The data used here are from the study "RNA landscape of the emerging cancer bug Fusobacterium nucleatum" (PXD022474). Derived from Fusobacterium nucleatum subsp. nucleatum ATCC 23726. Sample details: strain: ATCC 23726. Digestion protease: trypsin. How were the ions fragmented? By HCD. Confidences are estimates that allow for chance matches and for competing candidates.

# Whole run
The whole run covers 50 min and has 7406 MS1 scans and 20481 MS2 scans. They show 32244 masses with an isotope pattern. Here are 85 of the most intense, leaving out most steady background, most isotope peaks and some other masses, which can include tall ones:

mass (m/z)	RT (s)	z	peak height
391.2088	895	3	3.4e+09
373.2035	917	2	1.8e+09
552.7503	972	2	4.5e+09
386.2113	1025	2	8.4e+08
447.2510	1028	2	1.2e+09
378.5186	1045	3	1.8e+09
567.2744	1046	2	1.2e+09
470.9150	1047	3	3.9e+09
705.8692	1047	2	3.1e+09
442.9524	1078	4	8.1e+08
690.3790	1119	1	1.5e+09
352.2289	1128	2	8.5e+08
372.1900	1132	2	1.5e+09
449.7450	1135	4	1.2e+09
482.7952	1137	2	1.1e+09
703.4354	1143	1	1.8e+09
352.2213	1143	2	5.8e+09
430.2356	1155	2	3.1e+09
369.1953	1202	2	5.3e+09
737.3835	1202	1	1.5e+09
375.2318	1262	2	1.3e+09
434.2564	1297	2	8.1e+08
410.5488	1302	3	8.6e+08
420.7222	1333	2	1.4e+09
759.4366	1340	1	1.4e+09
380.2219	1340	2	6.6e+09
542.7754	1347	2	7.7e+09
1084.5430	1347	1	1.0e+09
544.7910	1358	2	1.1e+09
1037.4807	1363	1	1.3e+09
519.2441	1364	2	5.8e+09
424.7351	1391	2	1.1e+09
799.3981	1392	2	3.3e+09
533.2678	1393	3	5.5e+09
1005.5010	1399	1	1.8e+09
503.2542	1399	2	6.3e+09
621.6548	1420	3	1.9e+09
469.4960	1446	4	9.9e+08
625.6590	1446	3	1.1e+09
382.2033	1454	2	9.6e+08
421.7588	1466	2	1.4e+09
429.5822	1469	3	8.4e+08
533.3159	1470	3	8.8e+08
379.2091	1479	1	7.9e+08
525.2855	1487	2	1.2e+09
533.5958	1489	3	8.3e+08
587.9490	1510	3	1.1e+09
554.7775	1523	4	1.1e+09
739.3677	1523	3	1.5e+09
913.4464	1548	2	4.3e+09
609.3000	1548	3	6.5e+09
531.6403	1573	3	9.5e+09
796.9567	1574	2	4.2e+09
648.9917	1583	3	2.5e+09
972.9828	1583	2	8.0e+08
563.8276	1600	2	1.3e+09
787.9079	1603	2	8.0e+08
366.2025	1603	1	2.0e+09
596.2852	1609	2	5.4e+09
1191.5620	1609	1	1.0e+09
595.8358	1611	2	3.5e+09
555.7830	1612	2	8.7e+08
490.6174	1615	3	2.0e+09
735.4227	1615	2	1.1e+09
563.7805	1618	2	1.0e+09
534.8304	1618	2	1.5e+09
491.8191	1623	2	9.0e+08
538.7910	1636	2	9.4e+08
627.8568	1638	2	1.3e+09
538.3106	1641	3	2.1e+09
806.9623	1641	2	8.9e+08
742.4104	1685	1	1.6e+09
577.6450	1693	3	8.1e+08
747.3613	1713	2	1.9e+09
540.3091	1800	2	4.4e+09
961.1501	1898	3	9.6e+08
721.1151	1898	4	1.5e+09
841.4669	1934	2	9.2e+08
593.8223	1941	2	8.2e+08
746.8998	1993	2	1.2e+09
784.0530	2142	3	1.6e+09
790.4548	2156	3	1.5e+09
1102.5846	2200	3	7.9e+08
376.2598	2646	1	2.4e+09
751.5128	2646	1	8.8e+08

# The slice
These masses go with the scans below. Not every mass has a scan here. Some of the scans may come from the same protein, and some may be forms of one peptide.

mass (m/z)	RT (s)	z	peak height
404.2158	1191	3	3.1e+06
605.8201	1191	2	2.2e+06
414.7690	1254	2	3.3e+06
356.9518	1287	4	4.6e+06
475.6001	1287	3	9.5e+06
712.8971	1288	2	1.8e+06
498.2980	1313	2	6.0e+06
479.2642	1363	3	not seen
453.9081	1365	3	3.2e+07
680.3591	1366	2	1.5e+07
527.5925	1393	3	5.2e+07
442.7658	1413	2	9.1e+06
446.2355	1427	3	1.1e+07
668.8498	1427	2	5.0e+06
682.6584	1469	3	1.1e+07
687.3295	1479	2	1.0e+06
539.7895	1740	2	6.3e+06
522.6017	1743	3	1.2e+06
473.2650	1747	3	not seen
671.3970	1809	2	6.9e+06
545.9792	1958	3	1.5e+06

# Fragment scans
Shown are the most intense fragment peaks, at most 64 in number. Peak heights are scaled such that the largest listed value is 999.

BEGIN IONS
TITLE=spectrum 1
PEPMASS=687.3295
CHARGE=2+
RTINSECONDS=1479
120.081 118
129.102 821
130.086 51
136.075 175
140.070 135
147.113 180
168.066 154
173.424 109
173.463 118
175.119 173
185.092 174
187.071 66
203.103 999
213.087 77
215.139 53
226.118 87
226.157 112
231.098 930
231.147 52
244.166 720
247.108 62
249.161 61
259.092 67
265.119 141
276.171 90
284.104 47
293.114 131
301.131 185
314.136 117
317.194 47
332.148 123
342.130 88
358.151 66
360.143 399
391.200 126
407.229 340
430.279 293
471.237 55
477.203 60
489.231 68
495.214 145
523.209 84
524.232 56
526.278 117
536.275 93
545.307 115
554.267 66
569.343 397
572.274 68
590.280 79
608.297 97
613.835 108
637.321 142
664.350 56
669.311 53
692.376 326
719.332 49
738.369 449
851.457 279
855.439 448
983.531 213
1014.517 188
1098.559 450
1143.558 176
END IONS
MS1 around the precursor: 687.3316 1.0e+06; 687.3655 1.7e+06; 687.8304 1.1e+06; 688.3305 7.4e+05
Peak identities: [(129.102, "y1-H2O"), (130.086, "y1-NH3"), (136.075, "imm(Y)"), (147.113, "y1"), (203.103, "a2"), (213.087, "b2-H2O"), (215.139, "int IT"), (226.157, "y2-H2O"), (231.098, "b2"), (244.166, "y2"), (259.092, "int EE"), (265.119, "int EY-CO"), (293.114, "int EY"), (332.148, "a3"), (342.130, "b3-H2O"), (360.143, "b3"), (407.229, "y3"), (495.214, "a4"), (523.209, "b4"), (536.275, "y4"), (572.274, "y9++"), (637.321, "y5"), (719.332, "b6-H2O"), (738.369, "y6"), (851.457, "y7"), (1014.517, "y8"), (1143.558, "y9")]
Proposed sequence: TEEYITTEYPK
Estimated probability: 0.99
From: Aspartate--ammonia ligase (asnA, P58824)
Probable co-eluting peptide: FKDKYFDIAAR [z=2] - y1 175.119, b2 276.171, y3 317.194, b3 391.200, y4 430.279, y5 545.307, y6 692.376, y7 855.439, y8 983.531, y9 1098.559

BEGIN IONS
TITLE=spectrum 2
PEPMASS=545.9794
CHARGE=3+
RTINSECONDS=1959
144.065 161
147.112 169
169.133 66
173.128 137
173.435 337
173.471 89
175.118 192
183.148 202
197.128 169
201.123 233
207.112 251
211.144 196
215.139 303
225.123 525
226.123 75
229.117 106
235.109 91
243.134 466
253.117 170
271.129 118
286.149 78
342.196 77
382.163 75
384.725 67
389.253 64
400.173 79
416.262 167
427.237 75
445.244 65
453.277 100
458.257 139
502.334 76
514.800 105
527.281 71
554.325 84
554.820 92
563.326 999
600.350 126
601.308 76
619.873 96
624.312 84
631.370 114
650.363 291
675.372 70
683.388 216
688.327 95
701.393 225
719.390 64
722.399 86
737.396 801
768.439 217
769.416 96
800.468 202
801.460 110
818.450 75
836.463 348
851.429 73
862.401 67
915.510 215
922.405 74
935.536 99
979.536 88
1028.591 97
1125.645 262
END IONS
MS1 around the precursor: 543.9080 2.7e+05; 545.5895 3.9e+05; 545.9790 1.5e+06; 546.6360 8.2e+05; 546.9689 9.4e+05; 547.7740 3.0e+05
Peak identities: [(175.118, "y1"), (286.149, "y2-NH3"), (342.196, "b7-H2O++"), (416.262, "y3"), (445.244, "int PVFT"), (453.277, "b5"), (563.326, "y4"), (600.350, "b6"), (650.363, "y5"), (683.388, "b7-H2O"), (701.393, "b7"), (719.390, "y6-H2O"), (722.399, "b14-H2O++"), (737.396, "y6"), (800.468, "b8"), (818.450, "y7-H2O"), (836.463, "y7"), (935.536, "y8")]
Proposed sequence: GAKPVFTVVSSFIQR
Estimated probability: 0.99
From: 1-deoxy-D-xylulose-5-phosphate synthase (FN1464, Q8R606)

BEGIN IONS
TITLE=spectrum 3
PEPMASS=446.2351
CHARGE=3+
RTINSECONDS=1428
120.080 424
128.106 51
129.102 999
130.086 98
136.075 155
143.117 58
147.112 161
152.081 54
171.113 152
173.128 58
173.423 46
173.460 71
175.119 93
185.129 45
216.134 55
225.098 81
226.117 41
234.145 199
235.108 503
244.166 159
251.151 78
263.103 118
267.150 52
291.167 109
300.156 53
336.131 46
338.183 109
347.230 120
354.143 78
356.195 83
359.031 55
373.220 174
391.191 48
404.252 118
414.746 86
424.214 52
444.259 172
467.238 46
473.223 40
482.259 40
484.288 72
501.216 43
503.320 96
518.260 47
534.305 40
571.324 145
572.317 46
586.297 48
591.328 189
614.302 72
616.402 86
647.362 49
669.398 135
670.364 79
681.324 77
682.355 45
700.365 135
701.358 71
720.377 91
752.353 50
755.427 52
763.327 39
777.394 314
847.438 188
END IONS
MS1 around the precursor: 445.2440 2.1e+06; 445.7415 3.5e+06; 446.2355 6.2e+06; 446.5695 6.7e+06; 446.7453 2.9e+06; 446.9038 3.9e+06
Peak identities: [(120.080, "imm(F)"), (129.102, "y1-H2O"), (130.086, "y1-NH3"), (147.112, "y1"), (216.134, "y2-H2O"), (234.145, "y2"), (336.131, "int ESH-H2O"), (338.183, "int SHL"), (347.230, "y3"), (354.143, "int ESH"), (424.214, "y7++"), (484.288, "y4"), (571.324, "y5"), (682.355, "y6-H2O"), (700.365, "y6"), (847.438, "y7")]
Proposed sequence: VKDFFESHLSK
Estimated probability: 0.99
From: Aspartate--ammonia ligase (asnA, P58824)

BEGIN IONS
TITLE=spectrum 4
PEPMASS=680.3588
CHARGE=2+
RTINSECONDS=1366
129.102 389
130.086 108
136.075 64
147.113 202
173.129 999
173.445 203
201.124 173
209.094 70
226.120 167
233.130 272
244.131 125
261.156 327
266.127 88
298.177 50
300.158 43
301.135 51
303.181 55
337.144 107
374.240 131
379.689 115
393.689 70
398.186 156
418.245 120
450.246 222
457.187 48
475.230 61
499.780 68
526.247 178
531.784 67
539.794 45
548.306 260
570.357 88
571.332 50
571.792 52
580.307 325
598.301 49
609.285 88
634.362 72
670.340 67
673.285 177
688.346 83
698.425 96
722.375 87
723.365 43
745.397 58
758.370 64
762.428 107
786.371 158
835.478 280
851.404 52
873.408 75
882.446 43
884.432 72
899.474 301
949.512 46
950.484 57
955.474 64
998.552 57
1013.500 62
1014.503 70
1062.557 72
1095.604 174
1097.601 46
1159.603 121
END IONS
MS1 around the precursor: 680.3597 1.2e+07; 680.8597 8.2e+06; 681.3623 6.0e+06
Peak identities: [(129.102, "y1-H2O"), (130.086, "y1-NH3"), (136.075, "imm(Y)"), (147.113, "y1"), (173.129, "a2"), (201.124, "b2"), (244.131, "y2-NH3"), (261.156, "y2"), (266.127, "int HQ"), (298.177, "b3"), (374.240, "y3"), (398.186, "int PYH"), (418.245, "y7-CH4SO++"), (450.246, "y7++"), (526.247, "int HQM[Oxidation]I"), (548.306, "y9-CH4SO++"), (571.792, "y9-NH3++"), (580.307, "y9++"), (598.301, "b5"), (634.362, "y5"), (698.425, "y6-CH4SO"), (745.397, "y6-NH3"), (762.428, "y6"), (835.478, "y7-CH4SO"), (873.408, "b7"), (882.446, "y7-NH3"), (899.474, "y7"), (998.552, "y8-CH4SO"), (1062.557, "y8"), (1095.604, "y9-CH4SO"), (1159.603, "y9")]
Proposed sequence: SLPYHQM[Oxidation]ILNK
Estimated probability: 0.99
From: Aspartate--ammonia ligase (asnA, P58824)

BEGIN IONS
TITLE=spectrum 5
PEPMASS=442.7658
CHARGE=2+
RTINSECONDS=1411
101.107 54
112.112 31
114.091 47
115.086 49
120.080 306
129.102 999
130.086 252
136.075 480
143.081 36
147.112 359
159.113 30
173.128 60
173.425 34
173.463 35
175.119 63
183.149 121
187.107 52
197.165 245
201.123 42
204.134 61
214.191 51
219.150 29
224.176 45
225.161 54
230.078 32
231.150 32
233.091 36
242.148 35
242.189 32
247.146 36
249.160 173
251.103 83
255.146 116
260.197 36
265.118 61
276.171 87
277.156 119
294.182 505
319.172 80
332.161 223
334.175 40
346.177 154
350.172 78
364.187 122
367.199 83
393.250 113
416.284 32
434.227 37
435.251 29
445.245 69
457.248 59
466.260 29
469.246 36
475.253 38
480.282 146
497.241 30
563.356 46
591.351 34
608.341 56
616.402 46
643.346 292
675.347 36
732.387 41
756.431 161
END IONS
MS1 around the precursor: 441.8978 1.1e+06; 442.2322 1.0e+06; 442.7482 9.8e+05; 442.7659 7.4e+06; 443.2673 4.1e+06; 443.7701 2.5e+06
Peak identities: [(101.107, "a1"), (120.080, "imm(F)"), (129.102, "y1-H2O"), (130.086, "y1-NH3"), (136.075, "imm(Y)"), (147.112, "y1"), (159.113, "int SV-CO"), (187.107, "int SV"), (214.191, "a2"), (219.150, "int VF-CO"), (224.176, "b2-H2O"), (225.161, "b2-NH3"), (233.091, "int YS-H2O"), (242.189, "b2"), (247.146, "int VF"), (251.103, "int YS"), (276.171, "y2-H2O"), (277.156, "y2-NH3"), (294.182, "y2"), (332.161, "int YSV-H2O"), (334.175, "int SVF"), (346.177, "int IYS-H2O"), (350.172, "int YSV"), (364.187, "int IYS"), (393.250, "y3"), (475.253, "b4-NH3"), (480.282, "y4"), (497.241, "int YSVF"), (563.356, "a5"), (591.351, "b5"), (643.346, "y5"), (756.431, "y6")]
Proposed sequence: KIYSVFK
Estimated probability: 0.99
From: Aspartate--ammonia ligase (asnA, P58824)

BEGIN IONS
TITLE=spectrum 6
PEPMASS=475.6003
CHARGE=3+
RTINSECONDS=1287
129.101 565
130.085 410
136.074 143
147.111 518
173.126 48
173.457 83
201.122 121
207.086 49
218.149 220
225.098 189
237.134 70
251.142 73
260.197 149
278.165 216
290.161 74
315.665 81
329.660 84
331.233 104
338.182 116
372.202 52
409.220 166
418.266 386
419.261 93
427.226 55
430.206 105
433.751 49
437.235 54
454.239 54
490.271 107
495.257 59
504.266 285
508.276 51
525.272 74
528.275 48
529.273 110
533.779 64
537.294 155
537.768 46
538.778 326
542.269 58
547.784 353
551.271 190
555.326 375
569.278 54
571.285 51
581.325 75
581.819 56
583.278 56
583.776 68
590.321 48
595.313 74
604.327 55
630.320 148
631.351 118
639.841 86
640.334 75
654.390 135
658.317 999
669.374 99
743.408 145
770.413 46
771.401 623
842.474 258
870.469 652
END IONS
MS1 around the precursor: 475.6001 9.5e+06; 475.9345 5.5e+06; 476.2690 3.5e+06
Peak identities: [(129.101, "y1-H2O"), (130.085, "y1-NH3"), (147.111, "y1"), (201.122, "y2-NH3"), (207.086, "int HS-H2O"), (218.149, "y2"), (225.098, "int HS"), (237.134, "int VH"), (278.165, "y5++"), (329.660, "b6++"), (331.233, "y3"), (338.182, "int HSL"), (409.220, "int HSLA"), (418.266, "y4"), (427.226, "b8-NH3++"), (430.206, "b4"), (495.257, "b9-H2O++"), (504.266, "b9++"), (529.273, "b5"), (538.778, "b10-H2O++"), (547.784, "b10++"), (555.326, "y5"), (595.313, "b11-H2O++"), (604.327, "b11++"), (630.320, "a6"), (639.841, "b12++"), (654.390, "y6"), (658.317, "b6"), (669.374, "y12++"), (743.408, "a7"), (771.401, "b7"), (842.474, "a8"), (870.469, "b8")]
Proposed sequence: SGERVEIVHSLAK
Estimated probability: 0.99
From: Aspartate--ammonia ligase (asnA, P58824)

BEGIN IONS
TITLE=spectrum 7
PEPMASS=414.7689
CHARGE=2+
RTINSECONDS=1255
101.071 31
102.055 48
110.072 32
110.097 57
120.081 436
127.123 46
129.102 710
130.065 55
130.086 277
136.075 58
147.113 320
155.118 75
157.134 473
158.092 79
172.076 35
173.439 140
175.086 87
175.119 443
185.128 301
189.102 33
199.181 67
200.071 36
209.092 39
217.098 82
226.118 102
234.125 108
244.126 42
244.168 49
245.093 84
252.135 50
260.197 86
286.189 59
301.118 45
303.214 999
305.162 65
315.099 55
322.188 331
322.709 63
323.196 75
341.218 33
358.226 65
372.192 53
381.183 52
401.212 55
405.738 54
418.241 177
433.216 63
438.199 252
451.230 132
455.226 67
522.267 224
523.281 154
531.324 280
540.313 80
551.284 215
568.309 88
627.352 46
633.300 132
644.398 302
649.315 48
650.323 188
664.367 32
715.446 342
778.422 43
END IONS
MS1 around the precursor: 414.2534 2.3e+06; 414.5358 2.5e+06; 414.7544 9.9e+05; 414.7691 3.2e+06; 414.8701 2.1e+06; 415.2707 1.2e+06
Peak identities: [(157.134, "a2"), (158.092, "y1-NH3"), (175.119, "y1"), (185.128, "b2"), (286.189, "y2-NH3"), (303.214, "y2"), (322.709, "y5++"), (358.226, "y6++"), (401.212, "y3-NH3"), (418.241, "y3"), (531.324, "y4"), (715.446, "y6")]
Proposed sequence: IAIIDKR
Estimated probability: 0.99
From: Ribose-phosphate pyrophosphokinase (prs, Q8RHM2)

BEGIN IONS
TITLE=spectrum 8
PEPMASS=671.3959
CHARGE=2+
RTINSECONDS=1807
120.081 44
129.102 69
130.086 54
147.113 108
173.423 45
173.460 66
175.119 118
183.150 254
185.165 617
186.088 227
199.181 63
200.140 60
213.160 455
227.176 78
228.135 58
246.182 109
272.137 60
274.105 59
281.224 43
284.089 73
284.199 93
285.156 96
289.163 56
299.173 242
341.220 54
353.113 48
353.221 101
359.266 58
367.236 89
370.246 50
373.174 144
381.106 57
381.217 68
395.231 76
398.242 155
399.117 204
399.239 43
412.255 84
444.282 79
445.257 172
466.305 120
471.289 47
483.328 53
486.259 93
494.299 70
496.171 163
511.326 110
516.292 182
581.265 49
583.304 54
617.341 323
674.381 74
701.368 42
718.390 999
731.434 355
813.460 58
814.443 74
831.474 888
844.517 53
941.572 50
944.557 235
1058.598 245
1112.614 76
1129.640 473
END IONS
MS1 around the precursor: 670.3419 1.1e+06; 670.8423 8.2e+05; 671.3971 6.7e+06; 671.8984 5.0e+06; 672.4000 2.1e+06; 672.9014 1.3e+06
Peak identities: [(175.119, "y1"), (185.165, "a2"), (186.088, "int AN"), (199.181, "int LL-CO"), (200.140, "int NL-CO"), (213.160, "b2"), (227.176, "int LL"), (228.135, "int NL"), (272.137, "y2-NH3"), (284.199, "b3"), (285.156, "int VAN"), (289.163, "y2"), (299.173, "int ANL"), (341.220, "int NLL"), (370.246, "a4"), (381.217, "b4-NH3"), (398.242, "b4"), (412.255, "int ANLL"), (445.257, "y4"), (483.328, "a5"), (494.299, "b5-NH3"), (511.326, "b5"), (516.292, "y5"), (617.341, "y6"), (701.368, "y7-NH3"), (718.390, "y7"), (813.460, "y8-H2O"), (814.443, "y8-NH3"), (831.474, "y8"), (944.557, "y9"), (1058.598, "y10"), (1112.614, "y11-NH3"), (1129.640, "y11")]
Proposed sequence: LVANLLTTAGVNR
Estimated probability: 0.99
From: Ribose-phosphate pyrophosphokinase (prs, Q8RHM2)

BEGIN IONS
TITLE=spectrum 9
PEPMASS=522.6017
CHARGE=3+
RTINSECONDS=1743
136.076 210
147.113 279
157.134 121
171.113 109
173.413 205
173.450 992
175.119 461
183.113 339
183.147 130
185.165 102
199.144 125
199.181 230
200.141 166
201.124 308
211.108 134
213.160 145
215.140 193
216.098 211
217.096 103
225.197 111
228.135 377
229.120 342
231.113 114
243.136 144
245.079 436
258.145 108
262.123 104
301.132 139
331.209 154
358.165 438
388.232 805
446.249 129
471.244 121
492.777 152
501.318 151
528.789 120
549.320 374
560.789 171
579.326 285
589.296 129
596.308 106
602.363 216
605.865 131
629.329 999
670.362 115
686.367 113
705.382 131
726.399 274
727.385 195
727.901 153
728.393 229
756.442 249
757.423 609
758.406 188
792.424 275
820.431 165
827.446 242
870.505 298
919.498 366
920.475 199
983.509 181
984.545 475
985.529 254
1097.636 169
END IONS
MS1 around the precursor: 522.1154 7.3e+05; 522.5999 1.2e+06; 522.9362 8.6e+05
Peak identities: [(136.076, "imm(Y)"), (175.119, "y1"), (200.141, "a2"), (211.108, "b2-NH3"), (228.135, "b2"), (331.209, "y3"), (388.232, "y4"), (501.318, "y5"), (560.789, "y10++"), (596.308, "y11++"), (602.363, "y6"), (756.442, "y8-CH4SO"), (820.431, "y8"), (919.498, "y9-CH4SO"), (983.509, "y9")]
Proposed sequence: LNFAHYAM[Oxidation]TLGGVR
Estimated probability: 0.99
From: Cys/Met metabolism PLP-dependent enzyme (HMPREF0397_2021, D5RFN6)

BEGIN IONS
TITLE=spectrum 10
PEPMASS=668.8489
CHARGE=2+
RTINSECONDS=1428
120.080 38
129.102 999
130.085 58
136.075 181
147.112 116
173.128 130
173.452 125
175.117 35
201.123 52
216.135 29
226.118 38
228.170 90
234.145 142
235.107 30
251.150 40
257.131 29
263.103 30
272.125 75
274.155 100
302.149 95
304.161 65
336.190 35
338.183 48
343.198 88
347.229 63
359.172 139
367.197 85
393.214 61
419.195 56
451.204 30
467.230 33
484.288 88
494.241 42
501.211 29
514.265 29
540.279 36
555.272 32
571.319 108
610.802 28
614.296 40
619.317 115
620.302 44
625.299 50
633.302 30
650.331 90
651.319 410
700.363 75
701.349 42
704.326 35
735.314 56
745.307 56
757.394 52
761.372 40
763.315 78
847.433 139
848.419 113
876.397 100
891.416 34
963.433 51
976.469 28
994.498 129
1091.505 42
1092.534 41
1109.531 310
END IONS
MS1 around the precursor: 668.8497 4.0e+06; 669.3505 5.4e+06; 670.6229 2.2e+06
Same neutral mass as scan 3, at another charge and at about the same time. Recurring here: scan 3's y1, y2, y3, y4, y5, y6 and y7.
Peak identities: [(120.080, "imm(F)"), (129.102, "y1-H2O"), (130.085, "y1-NH3"), (147.112, "y1"), (216.135, "y2-H2O"), (228.170, "b2"), (234.145, "y2"), (338.183, "int SHL"), (343.198, "b3"), (347.229, "y3"), (484.288, "y4"), (501.211, "int FESH"), (555.272, "y9++"), (571.319, "y5"), (610.802, "y10-NH3++"), (619.317, "y10++"), (620.302, "b5-NH3"), (700.363, "y6"), (847.433, "y7"), (994.498, "y8"), (1091.505, "y9-H2O"), (1109.531, "y9")]
Proposed sequence: VKDFFESHLSK
Estimated probability: 0.99
From: Aspartate--ammonia ligase (asnA, P58824)

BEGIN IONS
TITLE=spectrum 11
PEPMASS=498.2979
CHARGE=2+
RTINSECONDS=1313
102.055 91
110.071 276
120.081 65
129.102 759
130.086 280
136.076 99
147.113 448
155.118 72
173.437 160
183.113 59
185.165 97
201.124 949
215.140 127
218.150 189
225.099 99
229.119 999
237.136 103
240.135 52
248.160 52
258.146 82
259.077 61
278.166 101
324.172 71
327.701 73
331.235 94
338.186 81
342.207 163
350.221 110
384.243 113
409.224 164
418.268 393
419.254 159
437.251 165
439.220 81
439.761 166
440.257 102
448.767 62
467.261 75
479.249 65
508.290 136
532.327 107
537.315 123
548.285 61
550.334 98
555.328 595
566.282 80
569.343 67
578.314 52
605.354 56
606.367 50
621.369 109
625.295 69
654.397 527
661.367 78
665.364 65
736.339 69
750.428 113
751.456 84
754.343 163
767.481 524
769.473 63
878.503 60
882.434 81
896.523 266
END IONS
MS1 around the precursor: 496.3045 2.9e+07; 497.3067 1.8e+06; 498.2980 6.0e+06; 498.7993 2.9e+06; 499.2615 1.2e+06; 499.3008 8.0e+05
Relative to scan 6, this peptide measures about 429.20 Da lighter. The peaks in common include scan 6's y1, y2, y3, y4, y5, y5++ and y6. Moved by the same mass: scan 6's b6 to 229.119 (b2 here), b7 to 342.207 (b3 here).
Peak identities: [(102.055, "imm(E)"), (110.071, "imm(H)"), (129.102, "y1-H2O"), (130.086, "y1-NH3"), (147.113, "y1"), (201.124, "a2"), (218.150, "y2"), (225.099, "int HS"), (229.119, "b2"), (237.136, "int VH"), (278.166, "y5++"), (327.701, "y6++"), (331.235, "y3"), (338.186, "int HSL"), (342.207, "b3"), (350.221, "int IVH"), (384.243, "y7++"), (409.224, "int HSLA"), (418.268, "y4"), (437.251, "int IVHS"), (439.761, "y8-H2O++"), (440.257, "y8-NH3++"), (448.767, "y8++"), (537.315, "y5-H2O"), (555.328, "y5"), (654.397, "y6"), (665.364, "b6"), (767.481, "y7"), (878.503, "y8-H2O"), (896.523, "y8")]
Proposed sequence: VEIVHSLAK
Estimated probability: 0.99
From: Aspartate--ammonia ligase (asnA, P58824)

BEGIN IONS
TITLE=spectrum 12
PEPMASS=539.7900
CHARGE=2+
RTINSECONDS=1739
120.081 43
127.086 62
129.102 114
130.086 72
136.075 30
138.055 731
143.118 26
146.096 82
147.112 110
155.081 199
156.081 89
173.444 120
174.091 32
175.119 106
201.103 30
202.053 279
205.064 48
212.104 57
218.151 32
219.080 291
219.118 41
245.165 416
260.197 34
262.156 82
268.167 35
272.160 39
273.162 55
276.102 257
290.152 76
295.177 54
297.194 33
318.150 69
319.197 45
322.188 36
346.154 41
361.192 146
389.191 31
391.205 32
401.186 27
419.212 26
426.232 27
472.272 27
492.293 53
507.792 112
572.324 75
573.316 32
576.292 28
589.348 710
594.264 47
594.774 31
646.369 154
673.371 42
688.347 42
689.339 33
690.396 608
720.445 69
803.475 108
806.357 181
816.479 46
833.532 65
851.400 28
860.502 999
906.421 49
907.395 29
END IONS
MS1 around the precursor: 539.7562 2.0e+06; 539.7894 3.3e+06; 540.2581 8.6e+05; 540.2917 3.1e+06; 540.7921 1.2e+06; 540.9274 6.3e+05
Peak identities: [(120.081, "imm(F)"), (155.081, "b2-CH4SO"), (175.119, "y1"), (205.064, "int M[Oxidation]G"), (212.104, "b3-CH4SO"), (219.080, "b2"), (268.167, "int PGL"), (272.160, "int GIT"), (276.102, "b3"), (295.177, "y5++"), (318.150, "int M[Oxidation]GI"), (322.188, "y2"), (361.192, "a4"), (389.191, "b4"), (426.232, "b5-CH4SO"), (492.293, "y4"), (507.792, "p-CH4SO++"), (572.324, "y5-NH3"), (589.348, "y5"), (673.371, "y6-NH3"), (690.396, "y6"), (803.475, "y7"), (860.502, "y8")]
Proposed sequence: AM[Oxidation]GITPGLFR
Estimated probability: 0.99
From: Cys/Met metabolism PLP-dependent enzyme (HMPREF0397_2021, D5RFN6)

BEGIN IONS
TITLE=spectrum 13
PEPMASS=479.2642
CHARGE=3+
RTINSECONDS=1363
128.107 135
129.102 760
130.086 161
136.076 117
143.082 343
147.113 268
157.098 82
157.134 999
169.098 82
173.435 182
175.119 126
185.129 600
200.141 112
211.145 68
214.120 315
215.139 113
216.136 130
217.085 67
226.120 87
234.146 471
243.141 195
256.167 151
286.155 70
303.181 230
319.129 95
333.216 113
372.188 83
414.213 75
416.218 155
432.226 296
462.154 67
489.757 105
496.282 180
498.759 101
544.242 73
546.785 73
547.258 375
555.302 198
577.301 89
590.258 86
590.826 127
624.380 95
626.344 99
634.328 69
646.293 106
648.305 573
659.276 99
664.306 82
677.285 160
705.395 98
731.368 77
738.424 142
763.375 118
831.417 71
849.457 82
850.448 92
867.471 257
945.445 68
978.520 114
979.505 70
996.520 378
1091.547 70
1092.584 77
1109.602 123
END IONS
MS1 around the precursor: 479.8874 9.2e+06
Peak identities: [(129.102, "y1-H2O"), (130.086, "y1-NH3"), (136.076, "imm(Y)"), (143.082, "int AA"), (147.113, "y1"), (157.134, "a2"), (185.129, "b2"), (214.120, "int AAA"), (216.136, "y2-H2O"), (234.146, "y2"), (256.167, "b3"), (333.216, "y3"), (489.757, "y8-H2O++"), (496.282, "y4"), (498.759, "y8++"), (546.785, "y9-NH3++"), (555.302, "y9++"), (590.826, "y10++"), (624.380, "y5"), (626.344, "y11++"), (738.424, "y6"), (849.457, "y7-H2O"), (850.448, "y7-NH3"), (867.471, "y7"), (996.520, "y8"), (1092.584, "y9-NH3"), (1109.602, "y9")]
Proposed sequence: LAAALEENKYVSK
Estimated probability: 0.99
From: Cys/Met metabolism PLP-dependent enzyme (HMPREF0397_2021, D5RFN6)

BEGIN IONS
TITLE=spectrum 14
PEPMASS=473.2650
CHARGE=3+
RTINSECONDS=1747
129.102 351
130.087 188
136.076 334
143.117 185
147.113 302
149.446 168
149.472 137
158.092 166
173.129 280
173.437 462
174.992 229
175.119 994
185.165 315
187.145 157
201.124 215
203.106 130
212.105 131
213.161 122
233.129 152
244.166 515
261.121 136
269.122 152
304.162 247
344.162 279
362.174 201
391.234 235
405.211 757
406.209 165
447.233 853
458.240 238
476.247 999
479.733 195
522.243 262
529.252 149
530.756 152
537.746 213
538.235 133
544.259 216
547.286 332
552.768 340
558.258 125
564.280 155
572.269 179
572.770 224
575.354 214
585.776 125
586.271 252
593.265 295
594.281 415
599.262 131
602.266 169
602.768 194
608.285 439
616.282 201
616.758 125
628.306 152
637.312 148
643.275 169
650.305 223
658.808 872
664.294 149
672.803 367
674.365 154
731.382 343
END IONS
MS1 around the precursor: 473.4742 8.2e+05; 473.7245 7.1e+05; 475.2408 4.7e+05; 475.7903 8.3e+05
Peak identities: [(136.076, "imm(Y)"), (158.092, "y1-NH3"), (175.119, "y1"), (185.165, "a2"), (213.161, "b2"), (447.233, "y4"), (674.365, "y7"), (731.382, "y8")]
Proposed sequence: VLPYTIGGGIGQSR
Estimated probability: 0.90
From: Aspartate--ammonia ligase (asnA, P58824)

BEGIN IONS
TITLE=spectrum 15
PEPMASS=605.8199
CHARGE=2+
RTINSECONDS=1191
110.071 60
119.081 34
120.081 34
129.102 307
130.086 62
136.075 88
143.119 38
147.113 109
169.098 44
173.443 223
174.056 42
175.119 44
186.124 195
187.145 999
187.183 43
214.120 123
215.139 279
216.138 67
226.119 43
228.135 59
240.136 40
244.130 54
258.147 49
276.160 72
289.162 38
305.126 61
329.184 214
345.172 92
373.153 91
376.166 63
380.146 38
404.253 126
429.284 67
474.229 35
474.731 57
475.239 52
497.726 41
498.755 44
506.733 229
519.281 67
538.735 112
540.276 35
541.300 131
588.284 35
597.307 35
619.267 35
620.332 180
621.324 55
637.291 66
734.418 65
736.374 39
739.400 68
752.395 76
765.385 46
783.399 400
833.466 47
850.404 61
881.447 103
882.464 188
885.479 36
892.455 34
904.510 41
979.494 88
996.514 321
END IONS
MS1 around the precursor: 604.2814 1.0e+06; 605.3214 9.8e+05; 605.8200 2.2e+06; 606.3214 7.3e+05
Peak identities: [(129.102, "y1-H2O"), (130.086, "y1-NH3"), (136.075, "imm(Y)"), (147.113, "y1"), (186.124, "int NV-CO"), (187.145, "a2"), (214.120, "int NV"), (215.139, "b2"), (228.135, "int LN"), (244.130, "int DK"), (258.147, "y2-H2O"), (276.160, "y2"), (329.184, "b3"), (380.146, "int YTD"), (404.253, "y3"), (498.755, "y8++"), (519.281, "y4"), (597.307, "p-NH3++"), (620.332, "y5"), (765.385, "y6-H2O"), (783.399, "y6"), (882.464, "y7"), (979.494, "y8-NH3"), (996.514, "y8")]
Proposed sequence: TLNVYTDKEK
Estimated probability: 0.99
From: Glutamine--fructose-6-phosphate aminotransferase [isomerizing] (glmS, D5RD94)

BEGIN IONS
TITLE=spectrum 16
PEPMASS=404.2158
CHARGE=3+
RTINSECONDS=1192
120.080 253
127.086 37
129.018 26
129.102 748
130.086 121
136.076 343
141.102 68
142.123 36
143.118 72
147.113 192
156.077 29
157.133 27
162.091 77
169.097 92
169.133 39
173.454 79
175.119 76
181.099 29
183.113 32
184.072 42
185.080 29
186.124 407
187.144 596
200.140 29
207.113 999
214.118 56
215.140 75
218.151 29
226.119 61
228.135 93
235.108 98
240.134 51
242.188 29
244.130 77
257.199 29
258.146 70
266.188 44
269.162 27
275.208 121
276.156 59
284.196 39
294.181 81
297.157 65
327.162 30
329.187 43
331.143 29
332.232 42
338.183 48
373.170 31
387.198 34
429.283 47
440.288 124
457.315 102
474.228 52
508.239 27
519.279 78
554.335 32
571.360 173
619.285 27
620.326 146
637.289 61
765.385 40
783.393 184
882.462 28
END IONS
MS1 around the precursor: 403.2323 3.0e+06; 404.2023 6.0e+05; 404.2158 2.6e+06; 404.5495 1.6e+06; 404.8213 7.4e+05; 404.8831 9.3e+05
The same neutral mass as scan 15, at another charge and at about the same time. The peaks in common include that scan's b2, b3, y1, y2, y4, y5, y6 and y7.
Peak identities: [(129.102, "y1-H2O"), (130.086, "y1-NH3"), (136.076, "imm(Y)"), (147.113, "y1"), (187.144, "a2"), (215.140, "b2"), (258.146, "y2-H2O"), (276.156, "y2"), (329.187, "b3"), (373.170, "int DKE"), (508.239, "int YTDK"), (519.279, "y4"), (620.326, "y5"), (765.385, "y6-H2O"), (783.393, "y6"), (882.462, "y7")]
Proposed sequence: TLNVYTDKEK
Estimated probability: 0.99
From: Glutamine--fructose-6-phosphate aminotransferase [isomerizing] (glmS, D5RD94)

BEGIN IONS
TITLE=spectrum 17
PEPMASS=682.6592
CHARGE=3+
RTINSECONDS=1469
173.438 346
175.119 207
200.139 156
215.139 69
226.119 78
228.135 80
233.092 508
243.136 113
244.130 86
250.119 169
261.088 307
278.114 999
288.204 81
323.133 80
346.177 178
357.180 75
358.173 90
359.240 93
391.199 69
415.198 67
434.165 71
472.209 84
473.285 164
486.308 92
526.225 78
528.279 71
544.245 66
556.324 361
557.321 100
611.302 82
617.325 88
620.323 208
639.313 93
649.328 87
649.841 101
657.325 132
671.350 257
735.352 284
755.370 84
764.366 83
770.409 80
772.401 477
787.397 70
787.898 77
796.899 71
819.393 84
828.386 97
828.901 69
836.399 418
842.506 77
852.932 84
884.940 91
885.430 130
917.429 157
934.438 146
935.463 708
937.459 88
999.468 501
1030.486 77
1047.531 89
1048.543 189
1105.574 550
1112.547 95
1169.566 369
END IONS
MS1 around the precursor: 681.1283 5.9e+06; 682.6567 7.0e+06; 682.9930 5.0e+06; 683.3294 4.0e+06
Peak identities: [(175.119, "y1"), (200.139, "int NI-CO"), (215.139, "int IE-CO"), (228.135, "int NI"), (243.136, "int IE"), (244.130, "int DK"), (250.119, "a2"), (261.088, "b2-NH3"), (278.114, "b2"), (288.204, "y2"), (357.180, "int NIE"), (358.173, "int NDK"), (359.240, "y3"), (391.199, "b3"), (415.198, "int NDKG"), (472.209, "int IEND"), (473.285, "y4"), (556.324, "y5-CH4SO"), (620.323, "y5"), (649.328, "y11++"), (671.350, "y6-CH4SO"), (735.352, "y6"), (772.401, "y7-CH4SO"), (819.393, "y14-H2O++"), (828.386, "y14++"), (836.399, "y7"), (852.932, "y15-CH4SO++"), (884.940, "y15++"), (934.438, "b8"), (935.463, "y8-CH4SO"), (999.468, "y8"), (1030.486, "b9-NH3"), (1047.531, "b9"), (1048.543, "y9-CH4SO"), (1105.574, "y10-CH4SO"), (1112.547, "y9"), (1169.566, "y10")]
Proposed sequence: YNIENDKGIYTDM[Oxidation]NAIR
Estimated probability: 0.99
From: Aspartate--ammonia ligase (asnA, P58824)

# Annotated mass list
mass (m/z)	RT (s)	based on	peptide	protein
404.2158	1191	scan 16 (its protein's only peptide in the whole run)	TLNVYTDKEK	glmS (rests on one peptide)
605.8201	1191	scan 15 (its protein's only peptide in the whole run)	TLNVYTDKEK	glmS (rests on one peptide)
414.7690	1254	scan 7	IAIIDKR	prs
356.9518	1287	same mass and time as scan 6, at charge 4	SGERVEIVHSLAK	asnA
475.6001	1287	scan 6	SGERVEIVHSLAK	asnA
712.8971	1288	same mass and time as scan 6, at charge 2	SGERVEIVHSLAK	asnA
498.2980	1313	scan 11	VEIVHSLAK	asnA
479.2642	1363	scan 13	LAAALEENKYVSK	Cys/Met metabolism PLP-dependent enzyme (D5RFN6)
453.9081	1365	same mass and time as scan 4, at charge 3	SLPYHQM[Oxidation]ILNK	asnA
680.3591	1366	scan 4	SLPYHQM[Oxidation]ILNK	asnA
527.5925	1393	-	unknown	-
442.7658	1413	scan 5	KIYSVFK	asnA
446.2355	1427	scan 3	VKDFFESHLSK	asnA
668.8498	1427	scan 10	VKDFFESHLSK	asnA
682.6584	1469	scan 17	YNIENDKGIYTDM[Oxidation]NAIR	asnA
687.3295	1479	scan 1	TEEYITTEYPK	asnA
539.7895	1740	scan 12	AM[Oxidation]GITPGLFR	Cys/Met metabolism PLP-dependent enzyme (D5RFN6)
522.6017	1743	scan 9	LNFAHYAM[Oxidation]TLGGVR	Cys/Met metabolism PLP-dependent enzyme (D5RFN6)
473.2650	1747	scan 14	VLPYTIGGGIGQSR	asnA
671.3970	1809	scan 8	LVANLLTTAGVNR	prs
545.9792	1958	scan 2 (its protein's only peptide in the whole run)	GAKPVFTVVSSFIQR	1-deoxy-D-xylulose-5-phosphate synthase (Q8R606) (rests on one peptide)

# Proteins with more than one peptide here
- Scans 1, 3, 4, 5, 6, 10, 11, 14 and 17: 8 peptides of Aspartate--ammonia ligase (asnA, P58824). These scans cover residues 19-29, 65-77, 86-102, 140-146, 148-158 and 268-292 of its 327 residues.
- Scans 7 and 8: 2 peptides of Ribose-phosphate pyrophosphokinase (prs, Q8RHM2). These scans cover residues 114-126 and 192-198 of its 316 residues.
- Scans 9, 12 and 13: 3 peptides of Cys/Met metabolism PLP-dependent enzyme (HMPREF0397_2021, D5RFN6). These scans cover residues 270-282, 329-342 and 363-372 of its 396 residues.